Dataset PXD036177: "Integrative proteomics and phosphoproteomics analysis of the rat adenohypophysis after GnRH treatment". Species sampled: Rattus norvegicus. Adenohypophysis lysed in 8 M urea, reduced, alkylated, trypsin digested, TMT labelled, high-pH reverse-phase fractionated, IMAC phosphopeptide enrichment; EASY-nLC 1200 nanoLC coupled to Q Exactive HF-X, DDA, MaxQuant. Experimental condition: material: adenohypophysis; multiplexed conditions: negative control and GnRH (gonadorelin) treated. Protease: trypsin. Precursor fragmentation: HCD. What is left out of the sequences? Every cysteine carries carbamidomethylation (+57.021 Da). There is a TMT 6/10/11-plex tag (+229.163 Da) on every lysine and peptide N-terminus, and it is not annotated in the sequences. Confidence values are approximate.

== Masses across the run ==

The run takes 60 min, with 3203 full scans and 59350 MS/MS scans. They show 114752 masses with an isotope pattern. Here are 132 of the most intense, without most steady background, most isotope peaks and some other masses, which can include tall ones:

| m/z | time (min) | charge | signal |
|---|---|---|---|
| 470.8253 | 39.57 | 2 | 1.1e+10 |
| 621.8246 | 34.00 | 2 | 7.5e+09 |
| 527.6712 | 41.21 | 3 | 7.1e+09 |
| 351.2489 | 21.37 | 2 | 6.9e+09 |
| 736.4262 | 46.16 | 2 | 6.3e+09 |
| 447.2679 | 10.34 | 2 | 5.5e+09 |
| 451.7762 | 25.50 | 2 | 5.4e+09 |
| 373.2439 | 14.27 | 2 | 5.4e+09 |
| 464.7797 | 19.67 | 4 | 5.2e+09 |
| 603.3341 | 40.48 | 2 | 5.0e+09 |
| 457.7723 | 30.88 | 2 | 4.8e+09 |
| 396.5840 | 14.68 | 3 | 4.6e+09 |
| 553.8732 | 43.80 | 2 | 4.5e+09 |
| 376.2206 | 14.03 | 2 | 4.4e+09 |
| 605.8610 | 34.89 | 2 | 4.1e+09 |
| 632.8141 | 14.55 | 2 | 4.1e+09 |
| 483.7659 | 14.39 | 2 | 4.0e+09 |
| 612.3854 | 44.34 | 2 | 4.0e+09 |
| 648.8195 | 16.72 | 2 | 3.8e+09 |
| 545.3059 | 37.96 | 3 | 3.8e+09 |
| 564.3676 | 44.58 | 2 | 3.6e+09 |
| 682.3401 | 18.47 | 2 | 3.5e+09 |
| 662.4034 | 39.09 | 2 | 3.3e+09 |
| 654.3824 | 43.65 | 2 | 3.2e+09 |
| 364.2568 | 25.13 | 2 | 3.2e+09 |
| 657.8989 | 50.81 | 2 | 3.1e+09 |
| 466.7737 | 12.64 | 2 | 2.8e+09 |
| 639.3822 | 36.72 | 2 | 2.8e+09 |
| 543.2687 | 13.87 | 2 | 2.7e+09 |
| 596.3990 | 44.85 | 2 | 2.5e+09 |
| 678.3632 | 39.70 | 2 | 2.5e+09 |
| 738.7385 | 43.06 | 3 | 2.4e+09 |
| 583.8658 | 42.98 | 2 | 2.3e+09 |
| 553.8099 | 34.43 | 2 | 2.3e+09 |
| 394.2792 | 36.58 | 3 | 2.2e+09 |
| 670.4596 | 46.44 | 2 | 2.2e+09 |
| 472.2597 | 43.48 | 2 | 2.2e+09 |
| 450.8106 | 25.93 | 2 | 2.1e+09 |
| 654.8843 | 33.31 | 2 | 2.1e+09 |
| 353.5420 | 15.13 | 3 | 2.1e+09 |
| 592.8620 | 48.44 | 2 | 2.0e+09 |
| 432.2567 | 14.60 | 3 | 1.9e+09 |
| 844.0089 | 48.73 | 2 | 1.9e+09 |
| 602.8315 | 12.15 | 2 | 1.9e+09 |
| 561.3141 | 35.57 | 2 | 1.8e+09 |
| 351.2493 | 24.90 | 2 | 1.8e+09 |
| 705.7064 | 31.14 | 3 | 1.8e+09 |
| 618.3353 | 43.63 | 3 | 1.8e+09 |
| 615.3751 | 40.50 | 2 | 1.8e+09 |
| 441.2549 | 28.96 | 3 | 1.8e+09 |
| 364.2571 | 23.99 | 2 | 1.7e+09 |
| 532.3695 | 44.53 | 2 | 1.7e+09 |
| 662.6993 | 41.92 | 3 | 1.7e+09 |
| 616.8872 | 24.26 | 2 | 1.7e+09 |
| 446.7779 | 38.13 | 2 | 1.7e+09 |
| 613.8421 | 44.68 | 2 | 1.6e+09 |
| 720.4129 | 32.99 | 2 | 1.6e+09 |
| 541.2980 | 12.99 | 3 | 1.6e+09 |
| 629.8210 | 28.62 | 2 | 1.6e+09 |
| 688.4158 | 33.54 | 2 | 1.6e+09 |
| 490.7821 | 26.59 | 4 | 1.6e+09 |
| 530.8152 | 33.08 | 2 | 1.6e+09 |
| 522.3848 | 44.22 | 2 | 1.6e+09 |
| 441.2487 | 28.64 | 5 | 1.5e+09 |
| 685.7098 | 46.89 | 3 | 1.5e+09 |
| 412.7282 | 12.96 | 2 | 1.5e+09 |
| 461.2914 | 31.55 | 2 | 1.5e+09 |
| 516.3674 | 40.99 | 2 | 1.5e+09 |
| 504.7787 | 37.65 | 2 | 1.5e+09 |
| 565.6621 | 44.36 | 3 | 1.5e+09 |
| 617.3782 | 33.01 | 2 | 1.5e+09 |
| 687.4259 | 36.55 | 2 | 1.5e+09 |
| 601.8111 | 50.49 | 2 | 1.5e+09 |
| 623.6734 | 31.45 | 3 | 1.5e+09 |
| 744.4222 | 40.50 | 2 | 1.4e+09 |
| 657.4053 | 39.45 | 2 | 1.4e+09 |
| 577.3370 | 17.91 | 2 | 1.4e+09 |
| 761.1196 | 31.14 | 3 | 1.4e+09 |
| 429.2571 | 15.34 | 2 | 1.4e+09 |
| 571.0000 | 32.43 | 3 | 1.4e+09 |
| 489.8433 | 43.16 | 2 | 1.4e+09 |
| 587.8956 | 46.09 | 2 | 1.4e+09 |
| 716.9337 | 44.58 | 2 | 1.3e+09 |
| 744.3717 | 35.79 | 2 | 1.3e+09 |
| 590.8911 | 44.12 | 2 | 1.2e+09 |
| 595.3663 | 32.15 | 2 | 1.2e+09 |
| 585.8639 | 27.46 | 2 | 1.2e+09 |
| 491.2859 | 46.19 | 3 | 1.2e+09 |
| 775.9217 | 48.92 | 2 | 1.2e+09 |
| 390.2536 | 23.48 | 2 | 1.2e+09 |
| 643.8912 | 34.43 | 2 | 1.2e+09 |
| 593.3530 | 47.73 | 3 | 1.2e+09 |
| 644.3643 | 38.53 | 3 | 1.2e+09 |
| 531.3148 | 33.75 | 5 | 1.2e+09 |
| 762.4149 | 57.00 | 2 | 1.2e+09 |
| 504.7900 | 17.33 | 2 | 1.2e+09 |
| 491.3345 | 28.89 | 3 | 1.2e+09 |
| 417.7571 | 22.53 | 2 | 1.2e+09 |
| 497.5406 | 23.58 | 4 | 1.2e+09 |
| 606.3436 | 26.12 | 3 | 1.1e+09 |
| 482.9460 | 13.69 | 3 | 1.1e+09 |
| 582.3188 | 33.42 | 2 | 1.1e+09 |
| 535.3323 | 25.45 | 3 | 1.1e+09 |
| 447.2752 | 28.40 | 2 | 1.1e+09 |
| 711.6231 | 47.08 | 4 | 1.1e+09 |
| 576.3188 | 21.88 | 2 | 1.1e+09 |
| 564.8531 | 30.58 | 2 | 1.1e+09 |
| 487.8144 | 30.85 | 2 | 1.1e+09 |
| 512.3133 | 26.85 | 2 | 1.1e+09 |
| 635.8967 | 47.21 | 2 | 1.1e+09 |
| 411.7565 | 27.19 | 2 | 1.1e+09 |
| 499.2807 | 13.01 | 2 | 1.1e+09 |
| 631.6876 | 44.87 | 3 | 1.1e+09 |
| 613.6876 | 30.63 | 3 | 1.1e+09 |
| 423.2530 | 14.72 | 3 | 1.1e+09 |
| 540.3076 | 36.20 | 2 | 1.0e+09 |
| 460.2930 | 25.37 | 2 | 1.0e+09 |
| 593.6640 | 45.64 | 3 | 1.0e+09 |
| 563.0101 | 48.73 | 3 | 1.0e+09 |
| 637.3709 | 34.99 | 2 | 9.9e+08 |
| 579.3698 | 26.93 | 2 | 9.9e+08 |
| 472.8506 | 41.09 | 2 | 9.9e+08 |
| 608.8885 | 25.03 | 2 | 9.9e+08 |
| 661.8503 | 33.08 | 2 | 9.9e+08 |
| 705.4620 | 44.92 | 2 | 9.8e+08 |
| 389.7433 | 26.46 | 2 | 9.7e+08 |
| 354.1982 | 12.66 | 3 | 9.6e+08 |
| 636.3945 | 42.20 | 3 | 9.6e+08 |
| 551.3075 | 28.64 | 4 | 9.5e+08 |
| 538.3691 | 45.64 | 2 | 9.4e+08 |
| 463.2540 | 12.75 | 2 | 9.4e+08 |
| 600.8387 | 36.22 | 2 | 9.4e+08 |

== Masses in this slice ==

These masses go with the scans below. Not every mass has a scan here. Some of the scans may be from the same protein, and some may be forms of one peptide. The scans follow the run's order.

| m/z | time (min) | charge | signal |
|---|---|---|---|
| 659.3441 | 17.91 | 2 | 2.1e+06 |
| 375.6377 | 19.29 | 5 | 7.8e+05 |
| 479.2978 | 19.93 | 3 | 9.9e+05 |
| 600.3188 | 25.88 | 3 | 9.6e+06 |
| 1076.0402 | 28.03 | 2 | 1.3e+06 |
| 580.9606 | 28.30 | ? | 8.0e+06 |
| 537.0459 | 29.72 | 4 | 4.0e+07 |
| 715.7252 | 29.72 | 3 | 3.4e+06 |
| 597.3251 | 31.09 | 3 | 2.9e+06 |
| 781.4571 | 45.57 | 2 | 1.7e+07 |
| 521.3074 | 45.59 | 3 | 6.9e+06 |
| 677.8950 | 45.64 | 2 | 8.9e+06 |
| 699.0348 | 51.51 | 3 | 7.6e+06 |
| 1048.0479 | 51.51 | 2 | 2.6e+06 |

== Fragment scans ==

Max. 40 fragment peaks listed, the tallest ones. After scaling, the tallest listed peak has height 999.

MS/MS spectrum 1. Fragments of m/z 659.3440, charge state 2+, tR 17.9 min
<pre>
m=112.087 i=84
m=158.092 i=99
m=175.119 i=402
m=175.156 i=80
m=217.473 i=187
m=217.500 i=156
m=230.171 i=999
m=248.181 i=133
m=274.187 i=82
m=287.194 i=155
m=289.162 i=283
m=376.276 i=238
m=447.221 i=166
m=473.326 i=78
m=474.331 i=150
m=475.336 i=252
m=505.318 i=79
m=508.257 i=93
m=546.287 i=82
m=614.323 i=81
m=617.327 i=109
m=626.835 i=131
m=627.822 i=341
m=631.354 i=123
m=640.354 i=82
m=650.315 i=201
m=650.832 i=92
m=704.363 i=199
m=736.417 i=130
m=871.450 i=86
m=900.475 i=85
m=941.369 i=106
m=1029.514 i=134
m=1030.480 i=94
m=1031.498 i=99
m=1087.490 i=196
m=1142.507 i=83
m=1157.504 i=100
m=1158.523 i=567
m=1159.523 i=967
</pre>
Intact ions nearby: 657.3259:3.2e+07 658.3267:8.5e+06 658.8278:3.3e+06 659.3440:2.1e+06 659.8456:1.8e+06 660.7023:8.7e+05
Peptide: GCVASPVEGGR
Estimated confidence: near certain
Matched peaks:
<pre>
m=112.087 i=84 [immonium R-NH3]
m=158.092 i=99 [y1-NH3]
m=175.119 i=402 [y1]
m=175.156 i=80 [?]
m=217.473 i=187 [?]
m=217.500 i=156 [?]
m=230.171 i=999 [intact tag]
m=248.181 i=133 [?]
m=274.187 i=82 [?]
m=287.194 i=155 [b1]
m=289.162 i=283 [y3]
m=376.276 i=238 [?]
m=447.221 i=166 [b2]
m=473.326 i=78 [?]
m=474.331 i=150 [?]
m=475.336 i=252 [?]
m=505.318 i=79 [?]
m=508.257 i=93 [?]
m=546.287 i=82 [b3]
m=614.323 i=81 [y6]
m=617.327 i=109 [b4]
m=626.835 i=131 [?]
m=627.822 i=341 [?]
m=631.354 i=123 [?]
m=640.354 i=82 [?]
m=650.315 i=201 [?]
m=650.832 i=92 [parent-NH3(2+)]
m=704.363 i=199 [b5]
m=736.417 i=130 [?]
m=871.450 i=86 [y9]
m=900.475 i=85 [b7]
m=941.369 i=106 [?]
m=1029.514 i=134 [b8]
m=1030.480 i=94 [?]
m=1031.498 i=99 [y10]
m=1087.490 i=196 [?]
m=1142.507 i=83 [?]
m=1157.504 i=100 [?]
m=1158.523 i=567 [?]
m=1159.523 i=967 [?]
</pre>

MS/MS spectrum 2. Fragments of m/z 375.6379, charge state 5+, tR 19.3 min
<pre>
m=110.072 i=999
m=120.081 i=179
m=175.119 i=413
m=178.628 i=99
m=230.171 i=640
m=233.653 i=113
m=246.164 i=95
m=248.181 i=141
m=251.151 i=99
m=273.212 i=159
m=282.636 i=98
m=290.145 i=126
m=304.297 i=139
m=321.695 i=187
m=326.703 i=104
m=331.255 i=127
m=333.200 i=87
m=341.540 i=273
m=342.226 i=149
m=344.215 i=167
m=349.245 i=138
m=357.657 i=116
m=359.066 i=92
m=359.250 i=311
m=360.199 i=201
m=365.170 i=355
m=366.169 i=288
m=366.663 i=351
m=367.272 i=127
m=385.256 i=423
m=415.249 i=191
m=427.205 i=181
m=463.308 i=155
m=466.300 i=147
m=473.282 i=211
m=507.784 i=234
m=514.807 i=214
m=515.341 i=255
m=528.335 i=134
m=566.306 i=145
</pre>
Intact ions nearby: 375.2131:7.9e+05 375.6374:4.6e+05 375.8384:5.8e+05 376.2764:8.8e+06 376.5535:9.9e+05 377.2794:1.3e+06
Peptide: NAIHLEPHKK
Estimated confidence: very likely
Matched peaks:
<pre>
m=110.072 i=999 [immonium H]
m=120.081 i=179 [?]
m=175.119 i=413 [?]
m=178.628 i=99 [?]
m=230.171 i=640 [intact tag]
m=233.653 i=113 [?]
m=246.164 i=95 [?]
m=248.181 i=141 [?]
m=251.151 i=99 [?]
m=273.212 i=159 [?]
m=282.636 i=98 [?]
m=290.145 i=126 [?]
m=304.297 i=139 [?]
m=321.695 i=187 [?]
m=326.703 i=104 [?]
m=331.255 i=127 [?]
m=333.200 i=87 [b4(2+)]
m=341.540 i=273 [?]
m=342.226 i=149 [?]
m=344.215 i=167 [b1]
m=349.245 i=138 [?]
m=357.657 i=116 [?]
m=359.066 i=92 [?]
m=359.250 i=311 [y1-NH3]
m=360.199 i=201 [?]
m=365.170 i=355 [?]
m=366.169 i=288 [?]
m=366.663 i=351 [?]
m=367.272 i=127 [y2(2+)]
m=385.256 i=423 [?]
m=415.249 i=191 [b2]
m=427.205 i=181 [?]
m=463.308 i=155 [?]
m=466.300 i=147 [?]
m=473.282 i=211 [?]
m=507.784 i=234 [?]
m=514.807 i=214 [?]
m=515.341 i=255 [?]
m=528.335 i=134 [b3]
m=566.306 i=145 [?]
</pre>

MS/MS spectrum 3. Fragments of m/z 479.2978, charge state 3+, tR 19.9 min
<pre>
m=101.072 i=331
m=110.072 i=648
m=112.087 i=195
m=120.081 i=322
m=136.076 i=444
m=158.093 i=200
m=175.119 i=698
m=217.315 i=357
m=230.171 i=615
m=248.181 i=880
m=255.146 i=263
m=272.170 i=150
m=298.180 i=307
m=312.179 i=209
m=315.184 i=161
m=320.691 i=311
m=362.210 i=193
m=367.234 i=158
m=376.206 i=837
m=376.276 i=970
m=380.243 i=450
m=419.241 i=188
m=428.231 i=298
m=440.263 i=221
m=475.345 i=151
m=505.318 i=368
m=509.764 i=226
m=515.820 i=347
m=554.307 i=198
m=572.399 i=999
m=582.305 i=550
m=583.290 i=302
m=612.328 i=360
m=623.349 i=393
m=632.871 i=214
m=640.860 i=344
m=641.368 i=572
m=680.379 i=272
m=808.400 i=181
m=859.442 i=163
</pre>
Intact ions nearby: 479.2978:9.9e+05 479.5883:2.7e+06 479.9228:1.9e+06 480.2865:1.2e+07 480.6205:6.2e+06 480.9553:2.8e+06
Peptide: AQGHQLPVK
Estimated confidence: likely
Close rivals: MVSGFIPVK (long shot)
More than one sequence is compatible with the scan.
Matched peaks for the leading candidate:
<pre>
m=101.072 i=331 [immonium Q]
m=110.072 i=648 [immonium H]
m=112.087 i=195 [?]
m=120.081 i=322 [?]
m=136.076 i=444 [?]
m=158.093 i=200 [?]
m=175.119 i=698 [?]
m=217.315 i=357 [?]
m=230.171 i=615 [intact tag]
m=248.181 i=880 [?]
m=255.146 i=263 [?]
m=272.170 i=150 [?]
m=298.180 i=307 [?]
m=312.179 i=209 [b4(2+)]
m=315.184 i=161 [?]
m=320.691 i=311 [?]
m=362.210 i=193 [?]
m=367.234 i=158 [?]
m=376.206 i=837 [b5(2+)]
m=376.276 i=970 [y1]
m=380.243 i=450 [?]
m=419.241 i=188 [?]
m=428.231 i=298 [?]
m=440.263 i=221 [?]
m=475.345 i=151 [y2]
m=505.318 i=368 [?]
m=509.764 i=226 [?]
m=515.820 i=347 [?]
m=554.307 i=198 [?]
m=572.399 i=999 [y3]
m=582.305 i=550 [?]
m=583.290 i=302 [?]
m=612.328 i=360 [?]
m=623.349 i=393 [b4]
m=632.871 i=214 [?]
m=640.860 i=344 [?]
m=641.368 i=572 [?]
m=680.379 i=272 [?]
m=808.400 i=181 [?]
m=859.442 i=163 [?]
</pre>

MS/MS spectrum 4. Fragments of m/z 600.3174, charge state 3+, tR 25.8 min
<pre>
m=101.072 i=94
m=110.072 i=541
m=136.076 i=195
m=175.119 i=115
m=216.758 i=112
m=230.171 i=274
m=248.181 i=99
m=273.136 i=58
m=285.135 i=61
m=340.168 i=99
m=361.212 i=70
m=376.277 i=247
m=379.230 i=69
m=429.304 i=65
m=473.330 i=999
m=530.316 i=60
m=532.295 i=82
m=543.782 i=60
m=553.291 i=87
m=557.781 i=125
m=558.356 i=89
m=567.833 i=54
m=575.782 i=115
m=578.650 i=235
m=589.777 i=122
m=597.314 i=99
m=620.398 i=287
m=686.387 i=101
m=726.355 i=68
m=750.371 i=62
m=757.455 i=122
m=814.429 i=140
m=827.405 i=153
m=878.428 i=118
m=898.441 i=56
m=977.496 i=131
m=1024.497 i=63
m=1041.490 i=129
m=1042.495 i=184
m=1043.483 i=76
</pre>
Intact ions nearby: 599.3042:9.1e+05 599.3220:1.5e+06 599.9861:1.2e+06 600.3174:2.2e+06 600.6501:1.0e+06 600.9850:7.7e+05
Peptide: SSQM[+15.9949]AQYHFPK picked at isotope +1
Estimated confidence: near certain
Matched peaks:
<pre>
m=101.072 i=94 [immonium Q]
m=110.072 i=541 [immonium H]
m=136.076 i=195 [immonium Y]
m=175.119 i=115 [?]
m=216.758 i=112 [?]
m=230.171 i=274 [intact tag]
m=248.181 i=99 [?]
m=273.136 i=58 [?]
m=285.135 i=61 [internal-HF]
m=340.168 i=99 [?]
m=361.212 i=70 [?]
m=376.277 i=247 [y1]
m=379.230 i=69 [y4(2+)]
m=429.304 i=65 [?]
m=473.330 i=999 [y2]
m=530.316 i=60 [?]
m=532.295 i=82 [b3]
m=543.782 i=60 [?]
m=553.291 i=87 [?]
m=557.781 i=125 [?]
m=558.356 i=89 [?]
m=567.833 i=54 [?]
m=575.782 i=115 [?]
m=578.650 i=235 [parent-CH4SO(3+)]
m=589.777 i=122 [b8(2+)]
m=597.314 i=99 [?]
m=620.398 i=287 [y3]
m=686.387 i=101 [?]
m=726.355 i=68 [?]
m=750.371 i=62 [b5]
m=757.455 i=122 [y4]
m=814.429 i=140 [b6-CH4SO]
m=827.405 i=153 [?]
m=878.428 i=118 [b6]
m=898.441 i=56 [?]
m=977.496 i=131 [b7-CH4SO]
m=1024.497 i=63 [?]
m=1041.490 i=129 [b7]
m=1042.495 i=184 [b7 13C]
m=1043.483 i=76 [?]
</pre>

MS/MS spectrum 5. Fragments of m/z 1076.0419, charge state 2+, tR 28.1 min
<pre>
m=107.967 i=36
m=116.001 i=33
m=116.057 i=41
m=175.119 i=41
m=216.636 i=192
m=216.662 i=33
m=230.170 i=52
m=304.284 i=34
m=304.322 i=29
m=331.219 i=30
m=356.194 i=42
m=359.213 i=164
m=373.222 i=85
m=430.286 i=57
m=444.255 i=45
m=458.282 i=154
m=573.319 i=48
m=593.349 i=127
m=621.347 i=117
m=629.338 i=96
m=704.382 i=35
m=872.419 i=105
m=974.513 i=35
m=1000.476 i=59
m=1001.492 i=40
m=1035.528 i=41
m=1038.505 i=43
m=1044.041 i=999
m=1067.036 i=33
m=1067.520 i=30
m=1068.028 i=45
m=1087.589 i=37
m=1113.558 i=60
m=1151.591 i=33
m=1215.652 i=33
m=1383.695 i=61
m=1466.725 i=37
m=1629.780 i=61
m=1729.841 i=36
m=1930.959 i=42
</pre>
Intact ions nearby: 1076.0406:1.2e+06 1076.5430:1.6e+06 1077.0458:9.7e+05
Peptide: EVYM[+15.9949]GNVIQGGEGQAPTR
Estimated confidence: near certain
Matched peaks:
<pre>
m=107.967 i=36 [?]
m=116.001 i=33 [?]
m=116.057 i=41 [?]
m=175.119 i=41 [y1]
m=216.636 i=192 [?]
m=216.662 i=33 [?]
m=230.170 i=52 [intact tag]
m=304.284 i=34 [?]
m=304.322 i=29 [?]
m=331.219 i=30 [a1]
m=356.194 i=42 [y3-NH3]
m=359.213 i=164 [b1]
m=373.222 i=85 [y3]
m=430.286 i=57 [a2]
m=444.255 i=45 [y4]
m=458.282 i=154 [b2]
m=573.319 i=48 [?]
m=593.349 i=127 [a3]
m=621.347 i=117 [b3]
m=629.338 i=96 [y6]
m=704.382 i=35 [b4-CH4SO]
m=872.419 i=105 [y9]
m=974.513 i=35 [b7-CH4SO]
m=1000.476 i=59 [y10]
m=1001.492 i=40 [?]
m=1035.528 i=41 [?]
m=1038.505 i=43 [b7]
m=1044.041 i=999 [parent-CH4SO(2+)]
m=1067.036 i=33 [parent-H2O(2+)]
m=1067.520 i=30 [parent-NH3(2+)]
m=1068.028 i=45 [parent-NH3(2+) 13C]
m=1087.589 i=37 [?]
m=1113.558 i=60 [y11]
m=1151.591 i=33 [b8]
m=1215.652 i=33 [b9-CH4SO]
m=1383.695 i=61 [y14]
m=1466.725 i=37 [y15-CH4SO]
m=1629.780 i=61 [?]
m=1729.841 i=36 [?]
m=1930.959 i=42 [?]
</pre>

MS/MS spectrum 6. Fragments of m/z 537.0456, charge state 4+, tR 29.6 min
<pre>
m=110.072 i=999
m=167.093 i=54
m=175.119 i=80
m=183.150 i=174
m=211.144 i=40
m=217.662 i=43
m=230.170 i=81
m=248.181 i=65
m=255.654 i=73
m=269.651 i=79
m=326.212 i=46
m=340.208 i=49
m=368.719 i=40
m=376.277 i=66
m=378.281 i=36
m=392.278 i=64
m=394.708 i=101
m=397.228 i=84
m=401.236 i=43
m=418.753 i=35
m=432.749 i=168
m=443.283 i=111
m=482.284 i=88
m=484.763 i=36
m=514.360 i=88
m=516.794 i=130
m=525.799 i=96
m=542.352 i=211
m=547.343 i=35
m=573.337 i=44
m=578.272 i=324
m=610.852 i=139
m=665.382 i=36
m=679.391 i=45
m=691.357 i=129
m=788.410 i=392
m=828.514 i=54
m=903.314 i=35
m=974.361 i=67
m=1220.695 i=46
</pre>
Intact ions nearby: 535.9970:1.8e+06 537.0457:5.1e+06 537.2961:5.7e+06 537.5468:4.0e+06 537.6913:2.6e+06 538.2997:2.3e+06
Peptide: VNVHGGAVSLGHPIGMSGAR
Estimated confidence: near certain
Matched peaks:
<pre>
m=110.072 i=999 [immonium H]
m=167.093 i=54 [?]
m=175.119 i=80 [y1]
m=183.150 i=174 [internal-PI-CO]
m=211.144 i=40 [internal-PI]
m=217.662 i=43 [?]
m=230.170 i=81 [intact tag]
m=248.181 i=65 [?]
m=255.654 i=73 [?]
m=269.651 i=79 [?]
m=326.212 i=46 [?]
m=340.208 i=49 [b4(2+)]
m=368.719 i=40 [b5(2+)]
m=376.277 i=66 [?]
m=378.281 i=36 [?]
m=392.278 i=64 [?]
m=394.708 i=101 [y8(2+)]
m=397.228 i=84 [b6(2+)]
m=401.236 i=43 [?]
m=418.753 i=35 [?]
m=432.749 i=168 [b7(2+)]
m=443.283 i=111 [b2]
m=482.284 i=88 [b8(2+)]
m=484.763 i=36 [?]
m=514.360 i=88 [a3]
m=516.794 i=130 [b9-H2O(2+)]
m=525.799 i=96 [b9(2+)]
m=542.352 i=211 [b3]
m=547.343 i=35 [?]
m=573.337 i=44 [b10-H2O(2+)]
m=578.272 i=324 [y6]
m=610.852 i=139 [b11(2+)]
m=665.382 i=36 [?]
m=679.391 i=45 [?]
m=691.357 i=129 [y7]
m=788.410 i=392 [y8]
m=828.514 i=54 [?]
m=903.314 i=35 [?]
m=974.361 i=67 [?]
m=1220.695 i=46 [b11]
</pre>

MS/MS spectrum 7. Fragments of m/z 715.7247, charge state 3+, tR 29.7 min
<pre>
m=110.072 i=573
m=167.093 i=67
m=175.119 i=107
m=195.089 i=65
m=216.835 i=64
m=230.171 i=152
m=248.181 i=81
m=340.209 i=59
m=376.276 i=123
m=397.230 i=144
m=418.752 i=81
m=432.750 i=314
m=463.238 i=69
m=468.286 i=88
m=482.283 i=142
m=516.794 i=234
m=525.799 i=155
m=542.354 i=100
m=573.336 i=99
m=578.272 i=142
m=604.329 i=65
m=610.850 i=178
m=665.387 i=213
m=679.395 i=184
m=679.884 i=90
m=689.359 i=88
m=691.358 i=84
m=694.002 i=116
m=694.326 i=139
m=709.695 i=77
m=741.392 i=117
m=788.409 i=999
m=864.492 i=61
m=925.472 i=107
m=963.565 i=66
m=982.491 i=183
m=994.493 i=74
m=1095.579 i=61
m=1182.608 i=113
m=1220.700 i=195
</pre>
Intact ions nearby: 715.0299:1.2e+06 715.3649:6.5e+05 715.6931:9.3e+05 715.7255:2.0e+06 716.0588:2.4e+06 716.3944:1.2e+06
The same neutral mass as scan 6, at another charge and at about the same time. Recurring here: that scan's b8(2+), b9(2+), b11, b11(2+), y1, y6, y7 and y8.
Peptide: VNVHGGAVSLGHPIGMSGAR
Estimated confidence: near certain
Matched peaks:
<pre>
m=110.072 i=573 [immonium H]
m=167.093 i=67 [internal-HG-CO]
m=175.119 i=107 [y1]
m=195.089 i=65 [internal-HG]
m=216.835 i=64 [?]
m=230.171 i=152 [intact tag]
m=248.181 i=81 [?]
m=340.209 i=59 [b4(2+)]
m=376.276 i=123 [?]
m=397.230 i=144 [b6(2+)]
m=418.752 i=81 [?]
m=432.750 i=314 [b7(2+)]
m=463.238 i=69 [y9(2+)]
m=468.286 i=88 [?]
m=482.283 i=142 [b8(2+)]
m=516.794 i=234 [b9-H2O(2+)]
m=525.799 i=155 [b9(2+)]
m=542.354 i=100 [b3]
m=573.336 i=99 [b10-H2O(2+)]
m=578.272 i=142 [y6]
m=604.329 i=65 [?]
m=610.850 i=178 [b11(2+)]
m=665.387 i=213 [?]
m=679.395 i=184 [?]
m=679.884 i=90 [?]
m=689.359 i=88 [?]
m=691.358 i=84 [y7]
m=694.002 i=116 [?]
m=694.326 i=139 [?]
m=709.695 i=77 [?]
m=741.392 i=117 [?]
m=788.409 i=999 [y8]
m=864.492 i=61 [b7]
m=925.472 i=107 [y9]
m=963.565 i=66 [b8]
m=982.491 i=183 [y10]
m=994.493 i=74 [?]
m=1095.579 i=61 [y11]
m=1182.608 i=113 [y12]
m=1220.700 i=195 [b11]
</pre>

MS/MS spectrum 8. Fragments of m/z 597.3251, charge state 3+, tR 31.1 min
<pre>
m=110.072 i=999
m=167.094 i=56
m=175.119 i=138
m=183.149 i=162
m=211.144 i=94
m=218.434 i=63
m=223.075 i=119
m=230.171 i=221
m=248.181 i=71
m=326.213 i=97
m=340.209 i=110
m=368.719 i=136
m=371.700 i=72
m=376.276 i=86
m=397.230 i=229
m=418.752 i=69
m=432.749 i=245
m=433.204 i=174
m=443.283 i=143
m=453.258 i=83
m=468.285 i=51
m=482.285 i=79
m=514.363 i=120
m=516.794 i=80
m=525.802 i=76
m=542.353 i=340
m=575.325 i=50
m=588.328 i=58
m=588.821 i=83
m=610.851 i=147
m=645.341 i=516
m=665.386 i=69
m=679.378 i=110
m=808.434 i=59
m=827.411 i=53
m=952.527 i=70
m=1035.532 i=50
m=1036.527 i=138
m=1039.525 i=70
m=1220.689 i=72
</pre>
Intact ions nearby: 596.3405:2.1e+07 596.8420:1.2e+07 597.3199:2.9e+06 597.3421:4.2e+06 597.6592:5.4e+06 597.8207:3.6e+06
Relative to scan 7, the neutral mass is about 355.20 Da lighter. Recurring here: that scan's b3, b4(2+), b6(2+), b7(2+), b8(2+), b9(2+), b11 and b11(2+). Shifted by that mass: scan 7's y6 to 223.075 (y2 here), y12 to 827.411 (y8 here).
Peptide: VNVHGGAVSLGHPIGM[+15.9949]
Estimated confidence: very likely
Matched peaks:
<pre>
m=110.072 i=999 [immonium H]
m=167.094 i=56 [?]
m=175.119 i=138 [?]
m=183.149 i=162 [internal-PI-CO]
m=211.144 i=94 [internal-PI]
m=218.434 i=63 [?]
m=223.075 i=119 [y2]
m=230.171 i=221 [intact tag]
m=248.181 i=71 [?]
m=326.213 i=97 [?]
m=340.209 i=110 [b4(2+)]
m=368.719 i=136 [b5(2+)]
m=371.700 i=72 [?]
m=376.276 i=86 [?]
m=397.230 i=229 [b6(2+)]
m=418.752 i=69 [?]
m=432.749 i=245 [b7(2+)]
m=433.204 i=174 [?]
m=443.283 i=143 [b2]
m=453.258 i=83 [?]
m=468.285 i=51 [?]
m=482.285 i=79 [b8(2+)]
m=514.363 i=120 [a3]
m=516.794 i=80 [b9-H2O(2+)]
m=525.802 i=76 [b9(2+)]
m=542.353 i=340 [b3]
m=575.325 i=50 [?]
m=588.328 i=58 [?]
m=588.821 i=83 [?]
m=610.851 i=147 [b11(2+)]
m=645.341 i=516 [?]
m=665.386 i=69 [?]
m=679.378 i=110 [b12(2+)]
m=808.434 i=59 [?]
m=827.411 i=53 [y8]
m=952.527 i=70 [?]
m=1035.532 i=50 [?]
m=1036.527 i=138 [y11-H2O]
m=1039.525 i=70 [?]
m=1220.689 i=72 [b11]
</pre>

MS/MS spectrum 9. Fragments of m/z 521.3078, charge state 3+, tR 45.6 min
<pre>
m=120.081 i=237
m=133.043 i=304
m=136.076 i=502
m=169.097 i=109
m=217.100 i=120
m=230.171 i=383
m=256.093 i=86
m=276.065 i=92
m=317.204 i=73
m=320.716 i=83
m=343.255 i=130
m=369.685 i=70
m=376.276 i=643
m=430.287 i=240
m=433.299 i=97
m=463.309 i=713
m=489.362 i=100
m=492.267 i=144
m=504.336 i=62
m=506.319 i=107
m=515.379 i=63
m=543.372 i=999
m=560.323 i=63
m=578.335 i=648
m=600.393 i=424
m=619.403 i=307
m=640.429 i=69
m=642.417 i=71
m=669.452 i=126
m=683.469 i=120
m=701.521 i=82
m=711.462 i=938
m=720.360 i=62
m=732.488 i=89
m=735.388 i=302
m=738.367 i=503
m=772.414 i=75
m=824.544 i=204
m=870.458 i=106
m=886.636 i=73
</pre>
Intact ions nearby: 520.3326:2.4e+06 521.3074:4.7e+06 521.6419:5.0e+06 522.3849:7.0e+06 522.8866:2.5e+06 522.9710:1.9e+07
Peptide: SLLPALCDSK
Estimated confidence: near certain
Matched peaks:
<pre>
m=120.081 i=237 [?]
m=133.043 i=304 [immonium C(cam)]
m=136.076 i=502 [?]
m=169.097 i=109 [internal-PA]
m=217.100 i=120 [?]
m=230.171 i=383 [intact tag]
m=256.093 i=86 [?]
m=276.065 i=92 [internal-CD]
m=317.204 i=73 [b1]
m=320.716 i=83 [?]
m=343.255 i=130 [?]
m=369.685 i=70 [y4(2+)]
m=376.276 i=643 [y1]
m=430.287 i=240 [b2]
m=433.299 i=97 [?]
m=463.309 i=713 [y2]
m=489.362 i=100 [?]
m=492.267 i=144 [?]
m=504.336 i=62 [?]
m=506.319 i=107 [?]
m=515.379 i=63 [a3]
m=543.372 i=999 [b3]
m=560.323 i=63 [y3-H2O]
m=578.335 i=648 [y3]
m=600.393 i=424 [?]
m=619.403 i=307 [?]
m=640.429 i=69 [b4]
m=642.417 i=71 [?]
m=669.452 i=126 [?]
m=683.469 i=120 [a5]
m=701.521 i=82 [?]
m=711.462 i=938 [b5]
m=720.360 i=62 [y4-H2O]
m=732.488 i=89 [?]
m=735.388 i=302 [?]
m=738.367 i=503 [y4]
m=772.414 i=75 [?]
m=824.544 i=204 [b6]
m=870.458 i=106 [?]
m=886.636 i=73 [?]
</pre>

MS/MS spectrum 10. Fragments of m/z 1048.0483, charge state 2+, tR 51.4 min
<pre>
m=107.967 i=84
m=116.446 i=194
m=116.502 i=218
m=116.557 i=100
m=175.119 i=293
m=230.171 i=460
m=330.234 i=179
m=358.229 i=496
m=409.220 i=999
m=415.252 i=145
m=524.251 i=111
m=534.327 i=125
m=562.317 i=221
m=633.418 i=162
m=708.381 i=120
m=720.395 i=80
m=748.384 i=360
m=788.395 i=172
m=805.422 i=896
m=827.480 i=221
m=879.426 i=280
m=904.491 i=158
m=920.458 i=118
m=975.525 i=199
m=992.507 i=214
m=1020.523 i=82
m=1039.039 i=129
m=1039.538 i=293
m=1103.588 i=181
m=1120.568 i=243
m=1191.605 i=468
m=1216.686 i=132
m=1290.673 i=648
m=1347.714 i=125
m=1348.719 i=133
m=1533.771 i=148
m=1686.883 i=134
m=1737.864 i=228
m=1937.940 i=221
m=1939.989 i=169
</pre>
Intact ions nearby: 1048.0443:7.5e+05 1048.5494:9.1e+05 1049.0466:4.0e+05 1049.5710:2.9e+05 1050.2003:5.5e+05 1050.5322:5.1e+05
Peptide: QGFGEMLQAVPLADSFR
Estimated confidence: near certain
Matched peaks:
<pre>
m=107.967 i=84 [?]
m=116.446 i=194 [?]
m=116.502 i=218 [?]
m=116.557 i=100 [?]
m=175.119 i=293 [y1]
m=230.171 i=460 [intact tag]
m=330.234 i=179 [a1]
m=358.229 i=496 [b1]
m=409.220 i=999 [y3]
m=415.252 i=145 [b2]
m=524.251 i=111 [y4]
m=534.327 i=125 [a3]
m=562.317 i=221 [b3]
m=633.418 i=162 [?]
m=708.381 i=120 [?]
m=720.395 i=80 [?]
m=748.384 i=360 [b5]
m=788.395 i=172 [y7-NH3]
m=805.422 i=896 [y7]
m=827.480 i=221 [?]
m=879.426 i=280 [b6]
m=904.491 i=158 [y8]
m=920.458 i=118 [?]
m=975.525 i=199 [y9]
m=992.507 i=214 [b7]
m=1020.523 i=82 [?]
m=1039.039 i=129 [parent-H2O(2+)]
m=1039.538 i=293 [parent-NH3(2+)]
m=1103.588 i=181 [y10]
m=1120.568 i=243 [b8]
m=1191.605 i=468 [b9]
m=1216.686 i=132 [?]
m=1290.673 i=648 [b10]
m=1347.714 i=125 [y12]
m=1348.719 i=133 [y12 13C]
m=1533.771 i=148 [y14]
m=1686.883 i=134 [b14]
m=1737.864 i=228 [y16]
m=1937.940 i=221 [?]
m=1939.989 i=169 [?]
</pre>

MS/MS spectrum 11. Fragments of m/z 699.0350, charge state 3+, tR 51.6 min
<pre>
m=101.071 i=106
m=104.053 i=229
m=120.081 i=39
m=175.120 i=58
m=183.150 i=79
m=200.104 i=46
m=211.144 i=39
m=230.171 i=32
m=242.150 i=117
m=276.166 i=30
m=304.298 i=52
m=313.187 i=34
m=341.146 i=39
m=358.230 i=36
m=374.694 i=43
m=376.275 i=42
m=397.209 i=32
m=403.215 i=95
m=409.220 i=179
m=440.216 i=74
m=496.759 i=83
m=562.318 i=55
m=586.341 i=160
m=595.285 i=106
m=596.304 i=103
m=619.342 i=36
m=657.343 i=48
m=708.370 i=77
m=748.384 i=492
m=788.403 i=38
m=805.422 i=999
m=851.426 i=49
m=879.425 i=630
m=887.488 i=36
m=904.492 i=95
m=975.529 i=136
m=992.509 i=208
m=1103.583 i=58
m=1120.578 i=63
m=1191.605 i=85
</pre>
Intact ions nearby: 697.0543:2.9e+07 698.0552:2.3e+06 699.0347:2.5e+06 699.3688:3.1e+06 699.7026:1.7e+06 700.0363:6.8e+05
Same neutral mass as scan 10, at another charge and at about the same time. Recurring here: that scan's b8, b9, y1, y3, y7, y8, y9 and y10.
Peptide: QGFGEMLQAVPLADSFR
Estimated confidence: near certain
Matched peaks:
<pre>
m=101.071 i=106 [immonium Q]
m=104.053 i=229 [immonium M]
m=120.081 i=39 [immonium F]
m=175.120 i=58 [y1]
m=183.150 i=79 [internal-PL-CO]
m=200.104 i=46 [internal-QA]
m=211.144 i=39 [internal-PL]
m=230.171 i=32 [intact tag]
m=242.150 i=117 [internal-LQ]
m=276.166 i=30 [?]
m=304.298 i=52 [?]
m=313.187 i=34 [internal-LQA]
m=341.146 i=39 [?]
m=358.230 i=36 [b1]
m=374.694 i=43 [?]
m=376.275 i=42 [?]
m=397.209 i=32 [internal-PLAD]
m=403.215 i=95 [y7(2+)]
m=409.220 i=179 [y3]
m=440.216 i=74 [?]
m=496.759 i=83 [?]
m=562.318 i=55 [b3]
m=586.341 i=160 [?]
m=595.285 i=106 [y5]
m=596.304 i=103 [?]
m=619.342 i=36 [b4]
m=657.343 i=48 [?]
m=708.370 i=77 [y6]
m=748.384 i=492 [b5]
m=788.403 i=38 [y7-NH3]
m=805.422 i=999 [y7]
m=851.426 i=49 [a6]
m=879.425 i=630 [b6]
m=887.488 i=36 [?]
m=904.492 i=95 [y8]
m=975.529 i=136 [y9]
m=992.509 i=208 [b7]
m=1103.583 i=58 [y10]
m=1120.578 i=63 [b8]
m=1191.605 i=85 [b9]
</pre>

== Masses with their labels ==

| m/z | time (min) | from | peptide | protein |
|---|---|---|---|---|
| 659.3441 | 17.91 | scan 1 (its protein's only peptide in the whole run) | GCVASPVEGGR | Synpo2 (rests on one peptide) |
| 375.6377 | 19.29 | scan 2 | NAIHLEPHKK | Heca |
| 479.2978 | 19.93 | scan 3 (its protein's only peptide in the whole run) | AQGHQLPVK (uncertain) | Dennd6b, if the peptide is right (rests on one peptide) |
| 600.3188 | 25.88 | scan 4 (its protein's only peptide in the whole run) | SSQM[+15.9949]AQYHFPK picked at isotope +1 | Col18a1 (rests on one peptide) |
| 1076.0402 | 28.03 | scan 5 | EVYM[+15.9949]GNVIQGGEGQAPTR | Acat1 |
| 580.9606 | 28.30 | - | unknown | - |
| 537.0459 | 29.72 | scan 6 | VNVHGGAVSLGHPIGMSGAR | Acat1 |
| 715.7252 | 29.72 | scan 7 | VNVHGGAVSLGHPIGMSGAR | Acat1 |
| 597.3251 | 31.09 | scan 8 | VNVHGGAVSLGHPIGM[+15.9949] | Acat1 |
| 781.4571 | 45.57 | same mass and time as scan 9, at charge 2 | SLLPALCDSK | Apex1 |
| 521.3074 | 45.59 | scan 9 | SLLPALCDSK | Apex1 |
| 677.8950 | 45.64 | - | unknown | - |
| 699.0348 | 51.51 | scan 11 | QGFGEMLQAVPLADSFR | Apex1 |
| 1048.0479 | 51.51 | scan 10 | QGFGEMLQAVPLADSFR | Apex1 |

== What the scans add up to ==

- Scans 5, 6, 7 and 8: 3 peptides of Acetyl-CoA acetyltransferase, mitochondrial (Acat1, P17764). These scans cover residues 85-102 and 371-390 of its 424 residues.
- Scans 9, 10 and 11: 2 peptides of DNA repair nuclease/redox regulator APEX1 (Apex1, P43138). These scans cover residues 237-253 and 289-298 of its 317 residues.